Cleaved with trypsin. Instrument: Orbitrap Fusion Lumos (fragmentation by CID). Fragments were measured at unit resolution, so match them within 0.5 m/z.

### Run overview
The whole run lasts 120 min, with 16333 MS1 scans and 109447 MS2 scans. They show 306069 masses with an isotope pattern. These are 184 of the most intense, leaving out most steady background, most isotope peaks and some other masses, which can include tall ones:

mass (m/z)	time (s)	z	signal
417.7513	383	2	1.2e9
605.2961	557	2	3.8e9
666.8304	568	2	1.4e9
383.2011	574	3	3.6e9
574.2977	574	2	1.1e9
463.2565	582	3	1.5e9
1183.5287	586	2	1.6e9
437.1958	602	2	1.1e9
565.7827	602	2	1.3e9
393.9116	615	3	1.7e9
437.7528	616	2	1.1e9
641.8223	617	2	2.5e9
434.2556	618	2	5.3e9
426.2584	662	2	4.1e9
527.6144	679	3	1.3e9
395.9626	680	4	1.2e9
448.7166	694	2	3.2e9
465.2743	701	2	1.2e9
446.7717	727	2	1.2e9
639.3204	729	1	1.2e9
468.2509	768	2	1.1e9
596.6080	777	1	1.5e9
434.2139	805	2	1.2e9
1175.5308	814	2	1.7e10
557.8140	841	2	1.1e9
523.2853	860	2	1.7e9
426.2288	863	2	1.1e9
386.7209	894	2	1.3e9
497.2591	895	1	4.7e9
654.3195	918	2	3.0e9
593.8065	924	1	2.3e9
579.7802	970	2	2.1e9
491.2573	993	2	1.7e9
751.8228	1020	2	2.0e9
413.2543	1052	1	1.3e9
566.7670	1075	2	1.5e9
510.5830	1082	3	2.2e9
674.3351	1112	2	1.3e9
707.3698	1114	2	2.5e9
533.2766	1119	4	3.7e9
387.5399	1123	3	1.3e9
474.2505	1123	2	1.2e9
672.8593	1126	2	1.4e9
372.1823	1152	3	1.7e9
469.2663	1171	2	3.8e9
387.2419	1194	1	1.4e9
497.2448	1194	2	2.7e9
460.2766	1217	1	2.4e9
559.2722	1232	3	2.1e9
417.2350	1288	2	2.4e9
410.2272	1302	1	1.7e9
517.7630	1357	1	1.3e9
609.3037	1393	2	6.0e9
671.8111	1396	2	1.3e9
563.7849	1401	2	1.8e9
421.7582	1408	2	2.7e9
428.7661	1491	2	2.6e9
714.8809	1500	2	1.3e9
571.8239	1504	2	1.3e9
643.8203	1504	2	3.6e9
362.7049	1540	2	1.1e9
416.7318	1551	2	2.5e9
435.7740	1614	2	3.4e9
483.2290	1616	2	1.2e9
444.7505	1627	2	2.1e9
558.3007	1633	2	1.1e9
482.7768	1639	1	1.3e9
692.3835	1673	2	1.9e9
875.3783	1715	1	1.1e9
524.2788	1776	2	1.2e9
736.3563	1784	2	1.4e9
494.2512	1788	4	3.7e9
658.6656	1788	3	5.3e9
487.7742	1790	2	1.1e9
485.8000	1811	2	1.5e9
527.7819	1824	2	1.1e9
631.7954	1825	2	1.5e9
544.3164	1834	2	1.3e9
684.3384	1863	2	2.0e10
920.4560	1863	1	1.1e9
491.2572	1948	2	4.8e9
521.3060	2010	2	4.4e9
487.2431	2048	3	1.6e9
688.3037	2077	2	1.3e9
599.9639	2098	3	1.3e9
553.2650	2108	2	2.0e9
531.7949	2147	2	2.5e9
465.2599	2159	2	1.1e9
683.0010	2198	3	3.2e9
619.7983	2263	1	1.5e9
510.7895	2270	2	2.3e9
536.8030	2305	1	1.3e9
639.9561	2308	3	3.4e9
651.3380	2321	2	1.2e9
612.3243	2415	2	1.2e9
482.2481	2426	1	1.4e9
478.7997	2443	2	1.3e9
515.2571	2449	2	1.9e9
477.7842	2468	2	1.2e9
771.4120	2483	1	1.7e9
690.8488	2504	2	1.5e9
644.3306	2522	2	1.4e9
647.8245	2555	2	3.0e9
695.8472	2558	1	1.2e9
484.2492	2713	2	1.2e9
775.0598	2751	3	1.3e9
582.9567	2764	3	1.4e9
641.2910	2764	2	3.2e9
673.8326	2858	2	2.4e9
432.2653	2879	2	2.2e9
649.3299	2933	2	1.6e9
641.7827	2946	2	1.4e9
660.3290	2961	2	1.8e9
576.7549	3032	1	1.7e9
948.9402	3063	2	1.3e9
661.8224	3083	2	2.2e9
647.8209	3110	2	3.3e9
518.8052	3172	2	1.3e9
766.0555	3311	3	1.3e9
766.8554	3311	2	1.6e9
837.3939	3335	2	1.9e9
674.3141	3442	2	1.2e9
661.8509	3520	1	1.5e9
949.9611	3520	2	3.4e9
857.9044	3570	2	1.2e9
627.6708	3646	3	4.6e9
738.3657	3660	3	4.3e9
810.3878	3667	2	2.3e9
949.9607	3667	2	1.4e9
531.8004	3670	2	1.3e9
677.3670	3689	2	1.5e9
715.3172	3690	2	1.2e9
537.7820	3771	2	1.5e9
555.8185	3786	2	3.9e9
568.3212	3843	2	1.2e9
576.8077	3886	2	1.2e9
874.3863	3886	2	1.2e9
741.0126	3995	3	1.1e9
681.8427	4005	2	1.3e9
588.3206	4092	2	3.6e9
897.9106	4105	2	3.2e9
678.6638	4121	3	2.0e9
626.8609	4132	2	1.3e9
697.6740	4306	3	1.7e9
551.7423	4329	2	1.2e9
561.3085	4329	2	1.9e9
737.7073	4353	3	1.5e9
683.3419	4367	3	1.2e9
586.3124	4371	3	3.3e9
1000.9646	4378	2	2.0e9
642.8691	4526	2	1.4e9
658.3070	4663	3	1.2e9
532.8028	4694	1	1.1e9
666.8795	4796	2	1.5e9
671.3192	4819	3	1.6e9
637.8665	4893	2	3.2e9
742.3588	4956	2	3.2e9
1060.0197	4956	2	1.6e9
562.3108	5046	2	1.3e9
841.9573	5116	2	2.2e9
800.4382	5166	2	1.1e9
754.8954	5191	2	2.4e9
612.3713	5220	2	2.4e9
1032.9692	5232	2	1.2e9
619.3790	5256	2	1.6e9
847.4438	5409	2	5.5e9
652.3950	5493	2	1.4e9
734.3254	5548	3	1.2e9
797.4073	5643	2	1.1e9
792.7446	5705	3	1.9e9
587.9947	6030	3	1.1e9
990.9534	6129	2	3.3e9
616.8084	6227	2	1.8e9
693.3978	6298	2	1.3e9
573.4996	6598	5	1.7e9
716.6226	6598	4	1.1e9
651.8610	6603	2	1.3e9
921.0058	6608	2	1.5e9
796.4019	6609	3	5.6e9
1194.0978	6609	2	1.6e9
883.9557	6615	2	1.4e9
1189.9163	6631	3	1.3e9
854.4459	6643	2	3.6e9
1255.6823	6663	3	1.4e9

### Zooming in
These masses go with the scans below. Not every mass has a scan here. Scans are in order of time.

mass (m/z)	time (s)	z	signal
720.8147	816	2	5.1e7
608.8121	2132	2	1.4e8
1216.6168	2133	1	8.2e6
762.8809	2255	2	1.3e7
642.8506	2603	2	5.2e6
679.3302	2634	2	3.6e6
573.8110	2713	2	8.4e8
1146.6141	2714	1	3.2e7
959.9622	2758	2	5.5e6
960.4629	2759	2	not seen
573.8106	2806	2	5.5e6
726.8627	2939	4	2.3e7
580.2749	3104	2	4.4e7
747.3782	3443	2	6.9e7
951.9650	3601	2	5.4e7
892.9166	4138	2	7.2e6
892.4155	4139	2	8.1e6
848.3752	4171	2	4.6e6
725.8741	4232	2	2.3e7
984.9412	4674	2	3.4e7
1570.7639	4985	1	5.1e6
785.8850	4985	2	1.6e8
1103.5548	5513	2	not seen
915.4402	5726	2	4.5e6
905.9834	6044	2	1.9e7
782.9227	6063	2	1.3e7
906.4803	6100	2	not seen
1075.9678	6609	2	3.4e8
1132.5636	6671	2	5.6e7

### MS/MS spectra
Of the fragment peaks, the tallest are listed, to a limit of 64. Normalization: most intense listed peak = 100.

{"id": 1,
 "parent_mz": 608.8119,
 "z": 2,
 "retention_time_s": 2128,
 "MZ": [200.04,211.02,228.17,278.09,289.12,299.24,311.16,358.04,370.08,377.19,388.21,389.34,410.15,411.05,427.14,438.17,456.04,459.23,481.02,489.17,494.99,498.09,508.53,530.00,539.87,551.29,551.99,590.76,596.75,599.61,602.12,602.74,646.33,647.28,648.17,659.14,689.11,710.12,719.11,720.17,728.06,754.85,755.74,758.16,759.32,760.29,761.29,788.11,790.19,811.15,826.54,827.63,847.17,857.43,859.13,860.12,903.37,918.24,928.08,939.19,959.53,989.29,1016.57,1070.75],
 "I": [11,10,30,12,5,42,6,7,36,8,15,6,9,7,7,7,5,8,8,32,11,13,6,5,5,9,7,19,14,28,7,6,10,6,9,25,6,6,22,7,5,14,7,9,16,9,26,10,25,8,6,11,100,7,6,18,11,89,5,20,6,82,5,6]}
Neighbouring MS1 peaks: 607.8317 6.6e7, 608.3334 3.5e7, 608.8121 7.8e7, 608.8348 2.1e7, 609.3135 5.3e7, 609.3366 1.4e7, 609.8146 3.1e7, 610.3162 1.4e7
Annotation: y3-H2O 370.08; y3 388.21; y4 489.17; parent-H2O++ 599.61; y6 659.14; b7-H2O 710.12; y7 788.11; y8 903.37; y9 1016.57
Candidates, best first:
1) EALDEGLTNVR: 90%

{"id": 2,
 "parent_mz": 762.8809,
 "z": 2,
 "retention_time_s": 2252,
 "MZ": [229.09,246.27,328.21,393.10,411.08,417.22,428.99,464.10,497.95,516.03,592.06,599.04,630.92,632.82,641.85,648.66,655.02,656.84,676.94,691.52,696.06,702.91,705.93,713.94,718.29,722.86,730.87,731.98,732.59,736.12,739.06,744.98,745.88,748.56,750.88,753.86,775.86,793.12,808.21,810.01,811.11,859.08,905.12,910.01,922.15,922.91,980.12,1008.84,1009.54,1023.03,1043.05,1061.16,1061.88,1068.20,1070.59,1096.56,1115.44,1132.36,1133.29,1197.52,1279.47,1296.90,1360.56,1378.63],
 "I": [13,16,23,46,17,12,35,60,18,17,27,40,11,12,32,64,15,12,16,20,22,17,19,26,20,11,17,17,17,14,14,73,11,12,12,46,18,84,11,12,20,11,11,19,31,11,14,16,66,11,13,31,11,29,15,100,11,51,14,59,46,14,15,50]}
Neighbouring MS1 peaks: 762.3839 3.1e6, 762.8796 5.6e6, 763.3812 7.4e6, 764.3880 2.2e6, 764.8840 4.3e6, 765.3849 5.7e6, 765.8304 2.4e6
Annotation: b2 or y2-NH3 229.09; y2 246.27; b3 328.21; y3 393.10; b4-H2O 411.08; b4 428.99; y4 464.10; b5 516.03; y5 592.06; y11++ 599.04; y12++ 648.66; parent-H2O++ 753.86; y7 793.12; y8 922.15; y9 1009.54; b10 1061.16; y10 1096.56; b11-NH3 1115.44; b11 1132.36; b11 M+1 1133.29; y11 1197.52; b12 1279.47; b13-H2O 1360.56; b13 1378.63
Candidates, best first:
1) LDVTSSESNQAFVK: 99%

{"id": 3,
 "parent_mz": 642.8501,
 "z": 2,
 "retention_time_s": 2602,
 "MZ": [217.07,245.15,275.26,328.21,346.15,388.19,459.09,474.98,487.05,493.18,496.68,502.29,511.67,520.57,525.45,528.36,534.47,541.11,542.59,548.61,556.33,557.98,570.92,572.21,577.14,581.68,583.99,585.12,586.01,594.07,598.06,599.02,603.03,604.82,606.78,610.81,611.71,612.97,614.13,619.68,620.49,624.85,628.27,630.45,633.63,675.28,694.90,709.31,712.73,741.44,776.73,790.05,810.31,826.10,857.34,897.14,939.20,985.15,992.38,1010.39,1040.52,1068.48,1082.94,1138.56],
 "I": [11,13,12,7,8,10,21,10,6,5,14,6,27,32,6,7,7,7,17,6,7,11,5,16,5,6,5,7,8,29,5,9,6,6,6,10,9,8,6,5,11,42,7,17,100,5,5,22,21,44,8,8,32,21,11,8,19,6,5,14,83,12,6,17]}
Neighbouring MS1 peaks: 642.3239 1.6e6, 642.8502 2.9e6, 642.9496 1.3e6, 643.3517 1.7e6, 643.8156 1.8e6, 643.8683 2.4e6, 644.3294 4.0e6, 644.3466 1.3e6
Annotation: a2 217.07; b2 245.15; y3 275.26; b3-H2O 328.21; b3 346.15; y4 388.19; y5 459.09; b4 474.98; y10++ 520.57; b5-H2O 557.98; y6 572.21; parent-H2O++ 633.63; y7 709.31; y8 810.31; b7 826.10; b8 897.14; y9 939.20; b9-H2O 992.38; b9 1010.39; y10 1040.52; b11 1138.56
Candidates, best first:
1) PFTETHIALGAK: 99%

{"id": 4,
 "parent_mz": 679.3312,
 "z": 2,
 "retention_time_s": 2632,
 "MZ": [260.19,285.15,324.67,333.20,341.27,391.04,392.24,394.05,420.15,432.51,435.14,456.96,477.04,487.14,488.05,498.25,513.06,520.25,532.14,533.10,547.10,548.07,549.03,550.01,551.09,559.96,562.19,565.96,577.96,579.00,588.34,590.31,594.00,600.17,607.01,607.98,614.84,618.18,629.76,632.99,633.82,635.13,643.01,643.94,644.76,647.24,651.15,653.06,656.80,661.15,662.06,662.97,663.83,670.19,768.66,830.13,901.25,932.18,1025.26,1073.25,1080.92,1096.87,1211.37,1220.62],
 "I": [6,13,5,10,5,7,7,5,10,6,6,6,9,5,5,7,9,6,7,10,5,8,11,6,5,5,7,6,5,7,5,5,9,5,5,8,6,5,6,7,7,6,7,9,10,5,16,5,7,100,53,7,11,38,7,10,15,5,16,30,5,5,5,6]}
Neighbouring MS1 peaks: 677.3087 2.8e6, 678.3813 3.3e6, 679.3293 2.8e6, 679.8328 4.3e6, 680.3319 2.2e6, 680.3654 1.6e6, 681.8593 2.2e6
Annotation: b2 285.15; y2 333.20; b4 456.96; b10++ 513.06; b6-H2O 607.01; parent-H2O++ 670.19; y7 830.13; y8 901.25; b10 1025.26; y10 1073.25; b11 1211.37
Candidates, best first:
1) HFGDAPASLEWK: 75%

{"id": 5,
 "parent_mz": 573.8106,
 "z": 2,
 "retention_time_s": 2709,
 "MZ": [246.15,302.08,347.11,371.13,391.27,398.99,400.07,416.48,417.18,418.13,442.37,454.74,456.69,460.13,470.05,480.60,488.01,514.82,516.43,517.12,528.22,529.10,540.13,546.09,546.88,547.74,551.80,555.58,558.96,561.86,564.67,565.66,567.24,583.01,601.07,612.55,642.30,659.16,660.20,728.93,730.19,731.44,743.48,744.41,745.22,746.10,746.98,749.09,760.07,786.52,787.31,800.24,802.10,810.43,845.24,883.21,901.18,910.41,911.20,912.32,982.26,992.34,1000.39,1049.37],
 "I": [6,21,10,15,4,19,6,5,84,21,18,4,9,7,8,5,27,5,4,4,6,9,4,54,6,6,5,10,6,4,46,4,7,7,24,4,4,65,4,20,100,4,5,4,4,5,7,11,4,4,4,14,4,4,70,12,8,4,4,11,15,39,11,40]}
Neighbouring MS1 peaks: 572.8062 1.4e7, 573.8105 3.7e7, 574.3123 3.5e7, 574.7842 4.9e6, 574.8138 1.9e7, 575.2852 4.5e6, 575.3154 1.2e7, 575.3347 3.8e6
Annotation: y2 246.15; b3 302.08; y3 347.11; b4-H2O 398.99; b4 417.18; b5-H2O 470.05; b5 488.01; y5-H2O 528.22; y5-NH3 529.10; y5 546.09; parent-H2O++ 564.67; b6-H2O 583.01; b6 601.07; y6 659.16; y6 M+1 660.20; b7 728.93; y7 730.19; b8 800.24; y8 845.24; b9-H2O 883.21; b9 901.18; b10-H2O 982.26; y9 992.34; b10 1000.39; y10 1049.37
Candidates, best first:
1) PGFDAIQATVK: 99%

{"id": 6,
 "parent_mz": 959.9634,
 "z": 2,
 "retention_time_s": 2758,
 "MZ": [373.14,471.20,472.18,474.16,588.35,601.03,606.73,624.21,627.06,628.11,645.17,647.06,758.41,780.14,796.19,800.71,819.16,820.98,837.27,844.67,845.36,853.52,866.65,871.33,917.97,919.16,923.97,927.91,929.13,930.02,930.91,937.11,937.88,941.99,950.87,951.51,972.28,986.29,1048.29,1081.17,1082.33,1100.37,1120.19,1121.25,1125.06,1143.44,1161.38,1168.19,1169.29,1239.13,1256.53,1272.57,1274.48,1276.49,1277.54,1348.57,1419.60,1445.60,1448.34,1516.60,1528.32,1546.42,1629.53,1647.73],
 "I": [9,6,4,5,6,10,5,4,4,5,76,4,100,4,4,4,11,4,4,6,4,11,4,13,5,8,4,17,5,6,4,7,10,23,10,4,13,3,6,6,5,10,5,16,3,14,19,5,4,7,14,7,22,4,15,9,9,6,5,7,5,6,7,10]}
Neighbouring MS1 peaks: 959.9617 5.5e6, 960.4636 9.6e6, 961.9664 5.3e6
Annotation: y3 373.14; y4 474.16; y5 588.35; y6 645.17; b6 647.06; y7 758.41; y15++ 796.19; b8 819.16; y8-H2O or y16++ 853.52; y8 871.33; parent-H2O++ 950.87; y9 972.28; b10 1048.29; y10 1100.37; b11-H2O 1143.44; b11 1161.38; b12-H2O 1256.53; y12 1272.57; b12 1274.48; y13 1419.60; b14 1445.60; y14-H2O 1516.60; b15 1546.42; b16-H2O 1629.53; b16 1647.73
Candidates, best first:
1) LVDGDM[Oxidation]GDQTIIGNTTPR: 99%

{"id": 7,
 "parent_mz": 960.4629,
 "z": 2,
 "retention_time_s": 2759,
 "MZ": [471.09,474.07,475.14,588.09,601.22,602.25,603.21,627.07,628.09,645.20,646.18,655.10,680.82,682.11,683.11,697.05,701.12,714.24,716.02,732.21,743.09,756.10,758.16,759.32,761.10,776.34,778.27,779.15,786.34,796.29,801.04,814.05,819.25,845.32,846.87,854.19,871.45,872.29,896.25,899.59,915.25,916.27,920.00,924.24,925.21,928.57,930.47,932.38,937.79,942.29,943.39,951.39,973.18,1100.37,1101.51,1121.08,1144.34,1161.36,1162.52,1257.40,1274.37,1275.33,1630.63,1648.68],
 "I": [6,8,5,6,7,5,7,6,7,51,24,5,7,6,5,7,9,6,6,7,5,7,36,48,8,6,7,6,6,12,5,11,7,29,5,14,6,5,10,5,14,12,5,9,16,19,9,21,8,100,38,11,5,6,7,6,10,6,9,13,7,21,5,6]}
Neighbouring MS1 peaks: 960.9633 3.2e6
Annotation: y4 474.07; y5 588.09; y6-H2O 627.07; y6 645.20; y6 M+1 646.18; y13-H2O++ 701.12; y7 758.16; y15++ 796.29; b8-H2O 801.04; b8 819.25; y8-NH3 or y16++ 854.19; y8 871.45; y10 1100.37; b11-NH3 1144.34; b11 1161.36; b12-NH3 1257.40; b12 1274.37; b16-NH3 1630.63
Candidates, best first:
1) LVDGDM[Oxidation]GDQTIIGNTTPR selected as M+1: 90%

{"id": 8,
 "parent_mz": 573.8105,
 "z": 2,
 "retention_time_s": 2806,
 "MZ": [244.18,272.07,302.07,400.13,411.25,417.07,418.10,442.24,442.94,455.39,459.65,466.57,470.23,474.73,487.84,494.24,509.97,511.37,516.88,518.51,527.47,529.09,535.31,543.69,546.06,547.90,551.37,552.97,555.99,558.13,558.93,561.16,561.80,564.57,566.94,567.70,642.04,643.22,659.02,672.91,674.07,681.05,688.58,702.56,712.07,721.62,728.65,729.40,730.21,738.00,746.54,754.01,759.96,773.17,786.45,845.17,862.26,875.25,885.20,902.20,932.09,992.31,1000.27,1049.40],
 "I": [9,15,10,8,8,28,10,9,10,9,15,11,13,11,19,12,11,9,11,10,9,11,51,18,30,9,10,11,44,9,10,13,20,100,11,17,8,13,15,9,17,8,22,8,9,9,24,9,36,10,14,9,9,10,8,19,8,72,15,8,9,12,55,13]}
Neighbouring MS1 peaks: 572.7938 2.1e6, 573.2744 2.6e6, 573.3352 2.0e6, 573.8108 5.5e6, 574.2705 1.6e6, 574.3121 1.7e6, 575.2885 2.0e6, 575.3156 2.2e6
The same precursor as scan 5, but 2 min later. The peaks in common include that scan's b4, b10, y5, y6, y7, y8, y9 and y10.
Annotation: b3 302.07; y4-H2O 400.13; b4 417.07; y5-NH3 529.09; y5 546.06; parent-H2O++ 564.57; y6 659.02; y7 730.21; y8 845.17; y9 992.31; b10 1000.27; y10 1049.40
Candidates, best first:
1) PGFDAIQATVK: 99%

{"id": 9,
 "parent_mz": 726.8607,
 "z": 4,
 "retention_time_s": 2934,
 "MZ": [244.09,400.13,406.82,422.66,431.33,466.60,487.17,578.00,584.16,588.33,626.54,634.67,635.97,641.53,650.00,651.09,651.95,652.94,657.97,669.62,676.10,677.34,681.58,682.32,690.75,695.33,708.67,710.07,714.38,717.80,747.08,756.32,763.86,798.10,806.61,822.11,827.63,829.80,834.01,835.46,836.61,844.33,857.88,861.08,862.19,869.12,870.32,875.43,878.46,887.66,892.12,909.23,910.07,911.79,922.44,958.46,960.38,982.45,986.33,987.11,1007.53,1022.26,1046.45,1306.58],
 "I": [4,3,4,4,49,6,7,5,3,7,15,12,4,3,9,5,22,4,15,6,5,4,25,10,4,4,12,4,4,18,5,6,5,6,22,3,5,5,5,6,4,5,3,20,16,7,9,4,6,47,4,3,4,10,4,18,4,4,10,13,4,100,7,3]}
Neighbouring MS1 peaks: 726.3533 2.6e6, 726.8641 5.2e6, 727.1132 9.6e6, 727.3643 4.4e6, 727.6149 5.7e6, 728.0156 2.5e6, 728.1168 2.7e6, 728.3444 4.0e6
Annotation: y7++ 431.33; y8++ 466.60; y4 487.17; y5 650.00; b7-NH3 or b19-H2O+++ 651.95; b19+++ 657.97; y12++ or b20+++ 681.58; y13-NH3++ or y13-H2O++ 708.67; y13++ 717.80; y6-NH3 747.08; b8 798.10; b16++ 827.63; y7 861.08; b17++ 878.46; b25+++ 887.66; b19++ 986.33; b10 1022.26
Candidates, best first:
1) ITNAGVLESHPHDVAITSEAPNYSRPQ selected as M+1: 75%
2) ITNAGVLESHPHDVAITSEAPN[Deamidated]YSRPQ: 15%
3) ITN[Deamidated]AGVLESHPHDVAITSEAPNYSRPQ: 5%
The 1 Da shift has two readings: isotope or deamidation.

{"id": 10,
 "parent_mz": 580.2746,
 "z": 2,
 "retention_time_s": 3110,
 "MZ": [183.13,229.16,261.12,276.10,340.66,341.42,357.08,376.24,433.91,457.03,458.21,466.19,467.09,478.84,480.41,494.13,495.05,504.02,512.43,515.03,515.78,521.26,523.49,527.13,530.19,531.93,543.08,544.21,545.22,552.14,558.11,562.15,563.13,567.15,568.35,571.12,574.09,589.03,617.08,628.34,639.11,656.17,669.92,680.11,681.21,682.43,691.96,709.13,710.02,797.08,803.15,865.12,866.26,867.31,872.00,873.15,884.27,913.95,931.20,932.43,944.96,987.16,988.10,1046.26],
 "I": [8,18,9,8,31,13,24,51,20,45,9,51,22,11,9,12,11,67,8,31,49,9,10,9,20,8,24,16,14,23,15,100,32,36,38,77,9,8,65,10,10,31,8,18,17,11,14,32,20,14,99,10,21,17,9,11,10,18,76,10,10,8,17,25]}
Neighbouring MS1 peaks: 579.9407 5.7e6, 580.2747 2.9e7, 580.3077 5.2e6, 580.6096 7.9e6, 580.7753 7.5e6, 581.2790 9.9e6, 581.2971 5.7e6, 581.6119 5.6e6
Annotation: y2 276.10; b3 357.08; y6++ 466.19; y3 504.02; b4 543.08; parent-H2O++ 571.12; y4 617.08; b5-NH3 639.11; b5 656.17; y5 803.15; b6-H2O 866.26; b6 884.27; y6 931.20; y7 1046.26
Candidates, best first:
1) LDQWLC[Nethylmaleimide]EK: 99%

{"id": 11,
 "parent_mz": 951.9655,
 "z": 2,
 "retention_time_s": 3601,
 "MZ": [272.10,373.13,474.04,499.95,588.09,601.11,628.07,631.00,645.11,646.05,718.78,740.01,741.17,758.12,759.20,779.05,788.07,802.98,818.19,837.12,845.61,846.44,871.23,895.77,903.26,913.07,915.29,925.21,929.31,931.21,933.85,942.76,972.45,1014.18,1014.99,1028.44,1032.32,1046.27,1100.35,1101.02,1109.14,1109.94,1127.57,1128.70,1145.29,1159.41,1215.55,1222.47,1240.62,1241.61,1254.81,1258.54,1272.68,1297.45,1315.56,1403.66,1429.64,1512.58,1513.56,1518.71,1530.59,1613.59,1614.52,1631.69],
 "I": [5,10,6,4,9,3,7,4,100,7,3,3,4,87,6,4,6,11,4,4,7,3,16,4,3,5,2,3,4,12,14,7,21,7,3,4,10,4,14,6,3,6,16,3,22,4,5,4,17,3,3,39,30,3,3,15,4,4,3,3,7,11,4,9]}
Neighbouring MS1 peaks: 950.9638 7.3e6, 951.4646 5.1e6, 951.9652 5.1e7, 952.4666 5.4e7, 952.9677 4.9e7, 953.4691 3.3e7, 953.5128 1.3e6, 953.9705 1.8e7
Against scan 6, the neutral mass is about 16.00 Da lighter. The peaks in common include that scan's y4, y5, y6, y7, y8, y9, y10 and y12. Shifted by that mass: scan 6's b6 to 631.00, b8 to 802.98, b10 to 1032.32, b11 to 1145.29, b12 to 1258.54.
Annotation: y2 272.10; y3 373.13; y4 474.04; b5 499.95; y5 588.09; b6 631.00; y6 645.11; y6 M+1 646.05; y7-NH3 741.17; y7 758.12; y7 M+1 759.20; b8 802.98; y8 871.23; a9 903.26; b9 931.21; y9 972.45; b10-H2O 1014.18; b10-H2O M+1 1014.99; b10 1032.32; y10 1100.35; b11-H2O 1127.57; b11-H2O M+1 1128.70; b11 1145.29; y11 1215.55; b12-H2O 1240.62; b12-H2O M+1 1241.61; b12 1258.54; y12 1272.68; b13-H2O 1297.45; b13 1315.56; y13 1403.66; b14 1429.64; b15-H2O 1512.58; y14 1518.71; b15 1530.59; b16-H2O 1613.59; b16 1631.69
Candidates, best first:
1) LVDGDMGDQTIIGNTTPR: 99%

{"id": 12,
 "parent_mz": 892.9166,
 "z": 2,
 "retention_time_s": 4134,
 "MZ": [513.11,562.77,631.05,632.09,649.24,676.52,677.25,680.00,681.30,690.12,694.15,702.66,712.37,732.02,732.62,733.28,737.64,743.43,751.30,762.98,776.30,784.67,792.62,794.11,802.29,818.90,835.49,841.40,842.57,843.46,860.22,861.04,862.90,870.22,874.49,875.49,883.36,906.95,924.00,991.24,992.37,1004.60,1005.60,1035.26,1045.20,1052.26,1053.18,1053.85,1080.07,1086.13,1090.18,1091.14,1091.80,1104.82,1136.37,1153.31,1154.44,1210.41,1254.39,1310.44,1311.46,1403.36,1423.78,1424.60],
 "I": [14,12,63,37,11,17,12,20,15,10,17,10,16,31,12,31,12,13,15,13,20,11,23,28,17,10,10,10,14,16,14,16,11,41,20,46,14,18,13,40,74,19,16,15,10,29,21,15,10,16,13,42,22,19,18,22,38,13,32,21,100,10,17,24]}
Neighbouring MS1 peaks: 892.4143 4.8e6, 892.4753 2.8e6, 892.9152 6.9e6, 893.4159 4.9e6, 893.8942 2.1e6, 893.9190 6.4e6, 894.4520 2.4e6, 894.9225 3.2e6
Annotation: b6-H2O 513.11; y5 631.05; b7 694.15; y12++ 712.37; y6 732.02; y14++ 776.30; y7 860.22; parent-H2O++ 883.36; y8 991.24; b10-NH3 1035.26; b10 1052.26; b10 M+1 1053.18; y9 1090.18; b11-NH3 1136.37; b11 1153.31; y11 1310.44
Candidates, best first:
1) TMGALGYVMQTPEEEK selected as M+1: 99%

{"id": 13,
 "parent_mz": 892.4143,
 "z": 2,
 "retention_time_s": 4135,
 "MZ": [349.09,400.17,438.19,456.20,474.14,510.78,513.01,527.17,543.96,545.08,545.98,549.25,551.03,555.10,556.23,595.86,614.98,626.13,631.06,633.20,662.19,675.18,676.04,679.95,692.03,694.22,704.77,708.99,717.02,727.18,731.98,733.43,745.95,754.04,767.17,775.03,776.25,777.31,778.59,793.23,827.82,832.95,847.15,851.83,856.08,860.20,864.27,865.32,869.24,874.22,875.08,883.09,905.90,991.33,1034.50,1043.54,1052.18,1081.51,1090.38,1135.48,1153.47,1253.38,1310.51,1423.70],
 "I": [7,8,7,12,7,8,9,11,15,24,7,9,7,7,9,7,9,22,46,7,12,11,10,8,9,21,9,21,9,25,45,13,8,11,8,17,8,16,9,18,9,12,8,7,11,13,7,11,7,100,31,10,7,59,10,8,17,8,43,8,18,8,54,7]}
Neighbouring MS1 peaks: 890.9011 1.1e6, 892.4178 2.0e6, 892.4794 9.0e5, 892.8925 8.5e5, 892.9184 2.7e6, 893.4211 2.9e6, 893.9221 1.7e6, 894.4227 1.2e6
Annotation: b5-H2O 456.20; b5 474.14; b6-H2O 513.01; y5 631.06; b7 694.22; y6 731.98; y14-H2O++ 767.17; b8 793.23; y7 860.20; parent-H2O++ 883.09; y8 991.33; b10 1052.18; y9 1090.38; b11-H2O 1135.48; b11 1153.47; y10 1253.38; y11 1310.51; y12 1423.70
Candidates, best first:
1) TMGALGYVMQTPEEEK: 99%

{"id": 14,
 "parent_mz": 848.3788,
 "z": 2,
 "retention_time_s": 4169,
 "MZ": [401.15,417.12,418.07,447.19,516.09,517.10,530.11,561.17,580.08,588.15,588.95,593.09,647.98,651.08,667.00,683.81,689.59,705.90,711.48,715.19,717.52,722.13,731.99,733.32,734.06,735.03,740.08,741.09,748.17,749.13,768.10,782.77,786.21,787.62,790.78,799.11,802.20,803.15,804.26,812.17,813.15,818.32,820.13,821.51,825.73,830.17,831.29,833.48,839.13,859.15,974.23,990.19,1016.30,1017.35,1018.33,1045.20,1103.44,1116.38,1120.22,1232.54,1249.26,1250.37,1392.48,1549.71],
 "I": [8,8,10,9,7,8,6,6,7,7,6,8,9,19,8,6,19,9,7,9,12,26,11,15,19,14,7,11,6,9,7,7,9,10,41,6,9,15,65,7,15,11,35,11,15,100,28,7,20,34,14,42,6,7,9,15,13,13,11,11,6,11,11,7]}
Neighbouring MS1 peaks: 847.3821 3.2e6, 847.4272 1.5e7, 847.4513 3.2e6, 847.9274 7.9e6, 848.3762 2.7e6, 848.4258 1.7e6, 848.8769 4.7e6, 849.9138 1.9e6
Annotation: y4 580.08; b5 593.09; y5 651.08; b6 705.90; y6 722.13; y13++ 790.78; b7-NH3 820.13; parent-H2O++ 839.13; y7 859.15; b8 974.23; y8 990.19; a9 1017.35; b9 1045.20; y9 1103.44; b10 1116.38; y10 1232.54; b12 1392.48
Candidates, best first:
1) DNSFEIMHAAFEER: 95%

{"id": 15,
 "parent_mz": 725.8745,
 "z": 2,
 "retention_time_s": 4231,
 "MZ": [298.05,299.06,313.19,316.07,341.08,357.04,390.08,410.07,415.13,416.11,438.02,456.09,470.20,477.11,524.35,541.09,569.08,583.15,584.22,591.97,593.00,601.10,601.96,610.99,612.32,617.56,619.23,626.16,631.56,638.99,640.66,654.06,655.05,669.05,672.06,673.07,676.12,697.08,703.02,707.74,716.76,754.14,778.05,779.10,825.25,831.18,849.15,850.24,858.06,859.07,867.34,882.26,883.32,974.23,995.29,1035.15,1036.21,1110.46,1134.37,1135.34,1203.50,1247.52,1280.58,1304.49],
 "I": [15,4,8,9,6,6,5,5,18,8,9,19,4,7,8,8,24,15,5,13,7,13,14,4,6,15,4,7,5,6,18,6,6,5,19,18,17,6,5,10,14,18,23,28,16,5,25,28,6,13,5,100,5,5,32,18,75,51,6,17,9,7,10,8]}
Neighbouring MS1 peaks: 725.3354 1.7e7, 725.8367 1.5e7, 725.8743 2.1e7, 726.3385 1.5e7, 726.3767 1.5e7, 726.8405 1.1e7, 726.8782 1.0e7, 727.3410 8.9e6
Annotation: a4 313.19; b4 341.08; b5-H2O 438.02; b5 456.09; y4 524.35; a6 541.09; b6 569.08; y11++ 612.32; b7 626.16; y12++ 640.66; y13++ 676.12; b8 697.08; parent-H2O++ 716.76; y6 754.14; y7 825.25; y8 882.26; y8 M+1 883.32; y9 995.29; y10 1110.46; b12 1203.50; y12 1280.58; b13 1304.49
Candidates, best first:
1) VAGLDIGADDYITK: 99%

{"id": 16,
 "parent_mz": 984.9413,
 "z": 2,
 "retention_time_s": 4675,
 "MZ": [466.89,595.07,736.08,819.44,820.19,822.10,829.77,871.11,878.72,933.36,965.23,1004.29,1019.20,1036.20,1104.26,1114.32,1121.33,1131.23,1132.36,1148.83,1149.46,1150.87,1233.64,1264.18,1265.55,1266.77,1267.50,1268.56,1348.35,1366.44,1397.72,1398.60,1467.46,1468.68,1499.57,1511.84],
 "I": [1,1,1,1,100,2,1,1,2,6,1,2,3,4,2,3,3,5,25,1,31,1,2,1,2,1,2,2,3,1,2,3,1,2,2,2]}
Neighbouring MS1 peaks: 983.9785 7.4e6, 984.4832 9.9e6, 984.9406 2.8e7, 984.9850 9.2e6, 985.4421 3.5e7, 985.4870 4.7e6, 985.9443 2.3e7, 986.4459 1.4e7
Annotation: y6 820.19; y7 933.36; b7 965.23; y8 1004.29; b8-NH3 1019.20; b8 1036.20; a9 1121.33; b9-H2O 1131.23; b9-NH3 1132.36; b9 1149.46; y11 1348.35
Candidates, best first:
1) YFFYDNDAIPQQYER: 99%

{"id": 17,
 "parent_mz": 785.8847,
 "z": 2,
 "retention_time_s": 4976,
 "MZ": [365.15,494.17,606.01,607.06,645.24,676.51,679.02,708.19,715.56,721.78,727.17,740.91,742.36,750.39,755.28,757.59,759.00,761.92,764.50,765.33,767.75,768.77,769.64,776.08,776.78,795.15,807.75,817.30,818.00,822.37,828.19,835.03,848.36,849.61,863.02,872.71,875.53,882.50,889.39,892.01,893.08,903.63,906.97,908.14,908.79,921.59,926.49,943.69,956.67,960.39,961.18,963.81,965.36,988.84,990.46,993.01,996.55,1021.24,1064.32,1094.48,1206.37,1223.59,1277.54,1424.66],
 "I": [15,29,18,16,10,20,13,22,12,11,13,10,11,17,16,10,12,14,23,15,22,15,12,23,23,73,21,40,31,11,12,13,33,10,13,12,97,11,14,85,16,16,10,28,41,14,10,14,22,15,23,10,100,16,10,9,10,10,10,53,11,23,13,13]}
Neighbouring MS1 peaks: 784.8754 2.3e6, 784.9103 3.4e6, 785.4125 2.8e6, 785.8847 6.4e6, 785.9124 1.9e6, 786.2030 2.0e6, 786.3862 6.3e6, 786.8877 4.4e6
Annotation: y3 365.15; y4 494.17; b5 606.01; b6-H2O 645.24; y6 708.19; b7 776.08; parent-H2O++ 776.78; y7 795.15; y9 965.36; y10 1094.48; b11 1206.37; y11 1223.59; b12 1277.54; b13 1424.66
Candidates, best first:
1) FAEEEGLSTLEAFK: 99%

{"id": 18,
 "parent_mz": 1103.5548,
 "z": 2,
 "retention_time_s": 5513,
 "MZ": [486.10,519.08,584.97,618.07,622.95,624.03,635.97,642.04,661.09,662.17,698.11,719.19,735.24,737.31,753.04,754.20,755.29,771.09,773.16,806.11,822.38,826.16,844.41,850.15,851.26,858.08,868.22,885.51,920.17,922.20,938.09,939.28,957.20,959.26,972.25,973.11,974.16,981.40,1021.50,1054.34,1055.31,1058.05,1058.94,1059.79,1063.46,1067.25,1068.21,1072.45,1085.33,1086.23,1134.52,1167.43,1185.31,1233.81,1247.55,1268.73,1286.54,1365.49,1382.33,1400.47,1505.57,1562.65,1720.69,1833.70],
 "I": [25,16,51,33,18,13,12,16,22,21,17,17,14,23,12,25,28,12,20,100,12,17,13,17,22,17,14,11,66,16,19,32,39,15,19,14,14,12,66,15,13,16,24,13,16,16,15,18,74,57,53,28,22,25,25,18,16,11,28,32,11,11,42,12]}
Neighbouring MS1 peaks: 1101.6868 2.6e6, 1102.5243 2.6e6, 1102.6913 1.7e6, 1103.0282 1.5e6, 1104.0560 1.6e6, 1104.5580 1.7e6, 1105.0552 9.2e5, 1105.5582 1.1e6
Annotation: b4 486.10; y7 806.11; y8 920.17; b9 959.26; y18++ 981.40; y9 1021.50; b10-H2O 1054.34; b10 1072.45; y10 1134.52; b11-H2O 1167.43; b11 1185.31; y11 1247.55; b12 1286.54; b13 1400.47; y13 1505.57; y14 1562.65; y16 1720.69; y17 1833.70
Candidates, best first:
1) IMQIGTGEEILTNPANDYVK: 99%

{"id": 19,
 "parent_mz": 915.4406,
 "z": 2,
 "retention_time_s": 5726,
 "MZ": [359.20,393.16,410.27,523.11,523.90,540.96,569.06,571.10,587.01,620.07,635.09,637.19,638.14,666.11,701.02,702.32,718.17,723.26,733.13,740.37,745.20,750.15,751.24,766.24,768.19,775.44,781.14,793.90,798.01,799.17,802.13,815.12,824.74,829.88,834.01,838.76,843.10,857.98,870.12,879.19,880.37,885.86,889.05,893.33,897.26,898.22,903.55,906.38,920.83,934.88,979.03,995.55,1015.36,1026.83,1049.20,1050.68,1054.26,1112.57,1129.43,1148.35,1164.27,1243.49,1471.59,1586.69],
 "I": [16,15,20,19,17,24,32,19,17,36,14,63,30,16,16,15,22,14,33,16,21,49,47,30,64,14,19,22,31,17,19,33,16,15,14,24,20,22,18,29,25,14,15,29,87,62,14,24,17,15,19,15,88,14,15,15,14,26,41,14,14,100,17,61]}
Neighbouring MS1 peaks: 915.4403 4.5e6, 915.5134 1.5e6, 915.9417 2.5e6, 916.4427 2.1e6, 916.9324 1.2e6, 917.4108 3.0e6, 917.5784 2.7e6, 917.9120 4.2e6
Annotation: y3 359.20; b5-H2O 569.06; y5 571.10; b5 587.01; b6 701.02; y6 718.17; b7 815.12; parent-H2O++ 906.38; y9 1015.36; y10 1129.43; y11 1243.49; b13 1471.59; b14 1586.69
Candidates, best first:
1) SGC[Nethylmaleimide]TINNPAEFIVDPK: 99%

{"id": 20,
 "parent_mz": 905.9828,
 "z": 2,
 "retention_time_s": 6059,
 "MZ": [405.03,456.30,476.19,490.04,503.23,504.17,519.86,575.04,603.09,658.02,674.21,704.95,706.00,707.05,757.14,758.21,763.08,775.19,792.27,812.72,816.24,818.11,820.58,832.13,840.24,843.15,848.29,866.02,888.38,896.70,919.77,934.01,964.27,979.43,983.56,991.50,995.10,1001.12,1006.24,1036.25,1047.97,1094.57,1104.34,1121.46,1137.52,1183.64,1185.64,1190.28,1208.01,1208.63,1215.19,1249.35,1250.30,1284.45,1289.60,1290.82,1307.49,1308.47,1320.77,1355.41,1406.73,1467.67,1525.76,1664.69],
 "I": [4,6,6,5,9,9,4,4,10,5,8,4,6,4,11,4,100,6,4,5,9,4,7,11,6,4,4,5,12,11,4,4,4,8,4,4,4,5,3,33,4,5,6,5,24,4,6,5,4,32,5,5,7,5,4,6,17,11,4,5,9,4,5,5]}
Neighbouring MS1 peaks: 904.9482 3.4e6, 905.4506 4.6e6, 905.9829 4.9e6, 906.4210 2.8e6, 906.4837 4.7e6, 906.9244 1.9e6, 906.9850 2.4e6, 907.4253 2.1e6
Annotation: b4 405.03; a5 476.19; y4 503.23; b5 504.17; b6 603.09; b7 674.21; b8-H2O 757.14; b8-H2O M+1 758.21; b8 775.19; y7 or b9 832.13; parent-H2O++ 896.70; y8 or b10 979.43; y9 1036.25; b11 1094.57; y10 1137.52; y11 1208.63; y12-H2O 1289.60; y12 1307.49; y13 1406.73; b16 1664.69
Candidates, best first:
1) YGAIVVATGFDTINLEK: 99%

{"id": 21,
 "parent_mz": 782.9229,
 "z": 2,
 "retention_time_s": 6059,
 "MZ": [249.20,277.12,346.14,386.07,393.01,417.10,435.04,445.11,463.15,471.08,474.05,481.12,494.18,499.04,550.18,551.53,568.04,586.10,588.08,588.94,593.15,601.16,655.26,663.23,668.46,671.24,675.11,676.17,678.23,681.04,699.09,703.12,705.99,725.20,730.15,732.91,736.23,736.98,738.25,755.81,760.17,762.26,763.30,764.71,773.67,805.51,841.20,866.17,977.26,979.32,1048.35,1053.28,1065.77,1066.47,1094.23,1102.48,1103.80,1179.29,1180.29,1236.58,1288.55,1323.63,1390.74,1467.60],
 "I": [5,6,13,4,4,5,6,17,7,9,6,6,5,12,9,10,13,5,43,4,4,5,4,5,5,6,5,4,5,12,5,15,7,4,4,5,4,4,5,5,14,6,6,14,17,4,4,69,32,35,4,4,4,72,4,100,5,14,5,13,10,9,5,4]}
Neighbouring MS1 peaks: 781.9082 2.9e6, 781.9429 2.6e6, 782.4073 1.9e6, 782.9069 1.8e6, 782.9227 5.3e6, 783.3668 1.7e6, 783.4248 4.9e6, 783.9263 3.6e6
Annotation: b2 277.12; b3-H2O 346.14; y3 393.01; a4 435.04; b4-H2O 445.11; b4 463.15; y4 494.18; y10++ 551.53; y5 593.15; y11++ 601.16; b7 760.17; parent-H2O++ 773.67; y10 1102.48; y12 1288.55; b13 1390.74
Candidates, best first:
1) YLSVPAEVLVTSMR: 95%

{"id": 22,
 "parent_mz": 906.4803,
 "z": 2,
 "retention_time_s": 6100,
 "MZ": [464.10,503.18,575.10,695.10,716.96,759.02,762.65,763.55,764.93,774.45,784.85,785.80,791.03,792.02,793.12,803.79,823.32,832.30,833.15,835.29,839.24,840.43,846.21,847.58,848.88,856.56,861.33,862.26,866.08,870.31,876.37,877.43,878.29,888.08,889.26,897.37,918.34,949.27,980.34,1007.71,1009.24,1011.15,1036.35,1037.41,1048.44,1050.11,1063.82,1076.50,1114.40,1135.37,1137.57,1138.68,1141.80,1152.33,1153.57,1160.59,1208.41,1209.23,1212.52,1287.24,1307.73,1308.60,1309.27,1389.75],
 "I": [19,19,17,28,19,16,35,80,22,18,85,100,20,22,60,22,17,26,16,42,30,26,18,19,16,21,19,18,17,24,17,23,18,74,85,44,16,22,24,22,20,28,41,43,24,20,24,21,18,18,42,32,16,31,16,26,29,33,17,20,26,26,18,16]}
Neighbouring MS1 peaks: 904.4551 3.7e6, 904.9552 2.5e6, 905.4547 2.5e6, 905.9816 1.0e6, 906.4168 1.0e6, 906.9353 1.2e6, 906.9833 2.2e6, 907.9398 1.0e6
Annotation: y4 503.18; a6 575.10; y7 or b9 832.30; y9 1036.35; b11-H2O 1076.50; y10 1137.57; y10 M+1 1138.68; y11 1208.41; y12 1307.73
Candidates, best first:
1) YGAIVVATGFDTINLEK selected as M+1: 60%

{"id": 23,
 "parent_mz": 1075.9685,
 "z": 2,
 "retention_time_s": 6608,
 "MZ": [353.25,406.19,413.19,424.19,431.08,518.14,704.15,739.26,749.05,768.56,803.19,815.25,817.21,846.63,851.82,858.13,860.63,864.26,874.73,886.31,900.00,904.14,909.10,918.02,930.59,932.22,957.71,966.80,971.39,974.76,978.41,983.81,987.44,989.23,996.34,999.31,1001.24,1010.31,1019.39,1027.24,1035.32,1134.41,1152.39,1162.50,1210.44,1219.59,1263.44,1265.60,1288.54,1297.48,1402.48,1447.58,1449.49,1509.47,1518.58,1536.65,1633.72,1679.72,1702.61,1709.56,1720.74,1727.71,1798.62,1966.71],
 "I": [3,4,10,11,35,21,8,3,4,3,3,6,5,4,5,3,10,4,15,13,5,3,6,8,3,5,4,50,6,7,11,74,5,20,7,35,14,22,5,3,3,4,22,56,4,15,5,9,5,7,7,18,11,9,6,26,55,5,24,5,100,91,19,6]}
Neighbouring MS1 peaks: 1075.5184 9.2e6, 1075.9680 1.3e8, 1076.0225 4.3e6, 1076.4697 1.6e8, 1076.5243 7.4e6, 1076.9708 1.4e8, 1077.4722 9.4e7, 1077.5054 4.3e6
Annotation: b4 353.25; b5-H2O 406.19; y4-H2O 413.19; b5 424.19; y4 431.08; y5 518.14; y6 704.15; y13++ 864.26; b8 886.31; y14++ 900.00; y7 932.22; b16++ 966.80; y16++ 983.81; y8 989.23; b9 999.31; b17++ 1010.31; y9 1152.39; b10 1162.50; b11 1219.59; y10 1265.60; y11 1402.48; b12 1447.58; b13 1633.72; b14-H2O 1702.61; y13-H2O 1709.56; b14 1720.74; y13 1727.71; y14 1798.62; y16 1966.71
Candidates, best first:
1) PSPAAPC[Nethylmaleimide]HLYGC[Nethylmaleimide]WSPDSI: 99%

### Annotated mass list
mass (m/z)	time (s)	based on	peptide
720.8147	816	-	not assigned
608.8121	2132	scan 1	EALDEGLTNVR
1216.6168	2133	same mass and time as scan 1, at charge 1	EALDEGLTNVR
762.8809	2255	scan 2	LDVTSSESNQAFVK
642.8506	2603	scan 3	PFTETHIALGAK
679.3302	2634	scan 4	HFGDAPASLEWK (uncertain)
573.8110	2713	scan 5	PGFDAIQATVK
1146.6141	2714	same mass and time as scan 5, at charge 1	PGFDAIQATVK
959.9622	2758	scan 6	LVDGDM[Oxidation]GDQTIIGNTTPR
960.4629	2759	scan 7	LVDGDM[Oxidation]GDQTIIGNTTPR selected as M+1
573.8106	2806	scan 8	PGFDAIQATVK
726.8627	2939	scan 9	ITNAGVLESHPHDVAITSEAPNYSRPQ selected as M+1 (uncertain)
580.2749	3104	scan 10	LDQWLC[Nethylmaleimide]EK
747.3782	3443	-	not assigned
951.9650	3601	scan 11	LVDGDMGDQTIIGNTTPR
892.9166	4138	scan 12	TMGALGYVMQTPEEEK selected as M+1
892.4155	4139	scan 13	TMGALGYVMQTPEEEK
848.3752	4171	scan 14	DNSFEIMHAAFEER
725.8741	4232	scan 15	VAGLDIGADDYITK
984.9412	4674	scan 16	YFFYDNDAIPQQYER
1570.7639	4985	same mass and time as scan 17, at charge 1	FAEEEGLSTLEAFK
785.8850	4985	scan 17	FAEEEGLSTLEAFK
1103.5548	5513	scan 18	IMQIGTGEEILTNPANDYVK
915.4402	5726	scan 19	SGC[Nethylmaleimide]TINNPAEFIVDPK
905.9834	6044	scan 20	YGAIVVATGFDTINLEK
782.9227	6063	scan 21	YLSVPAEVLVTSMR
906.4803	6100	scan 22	YGAIVVATGFDTINLEK selected as M+1 (uncertain)
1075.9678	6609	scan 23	PSPAAPC[Nethylmaleimide]HLYGC[Nethylmaleimide]WSPDSI
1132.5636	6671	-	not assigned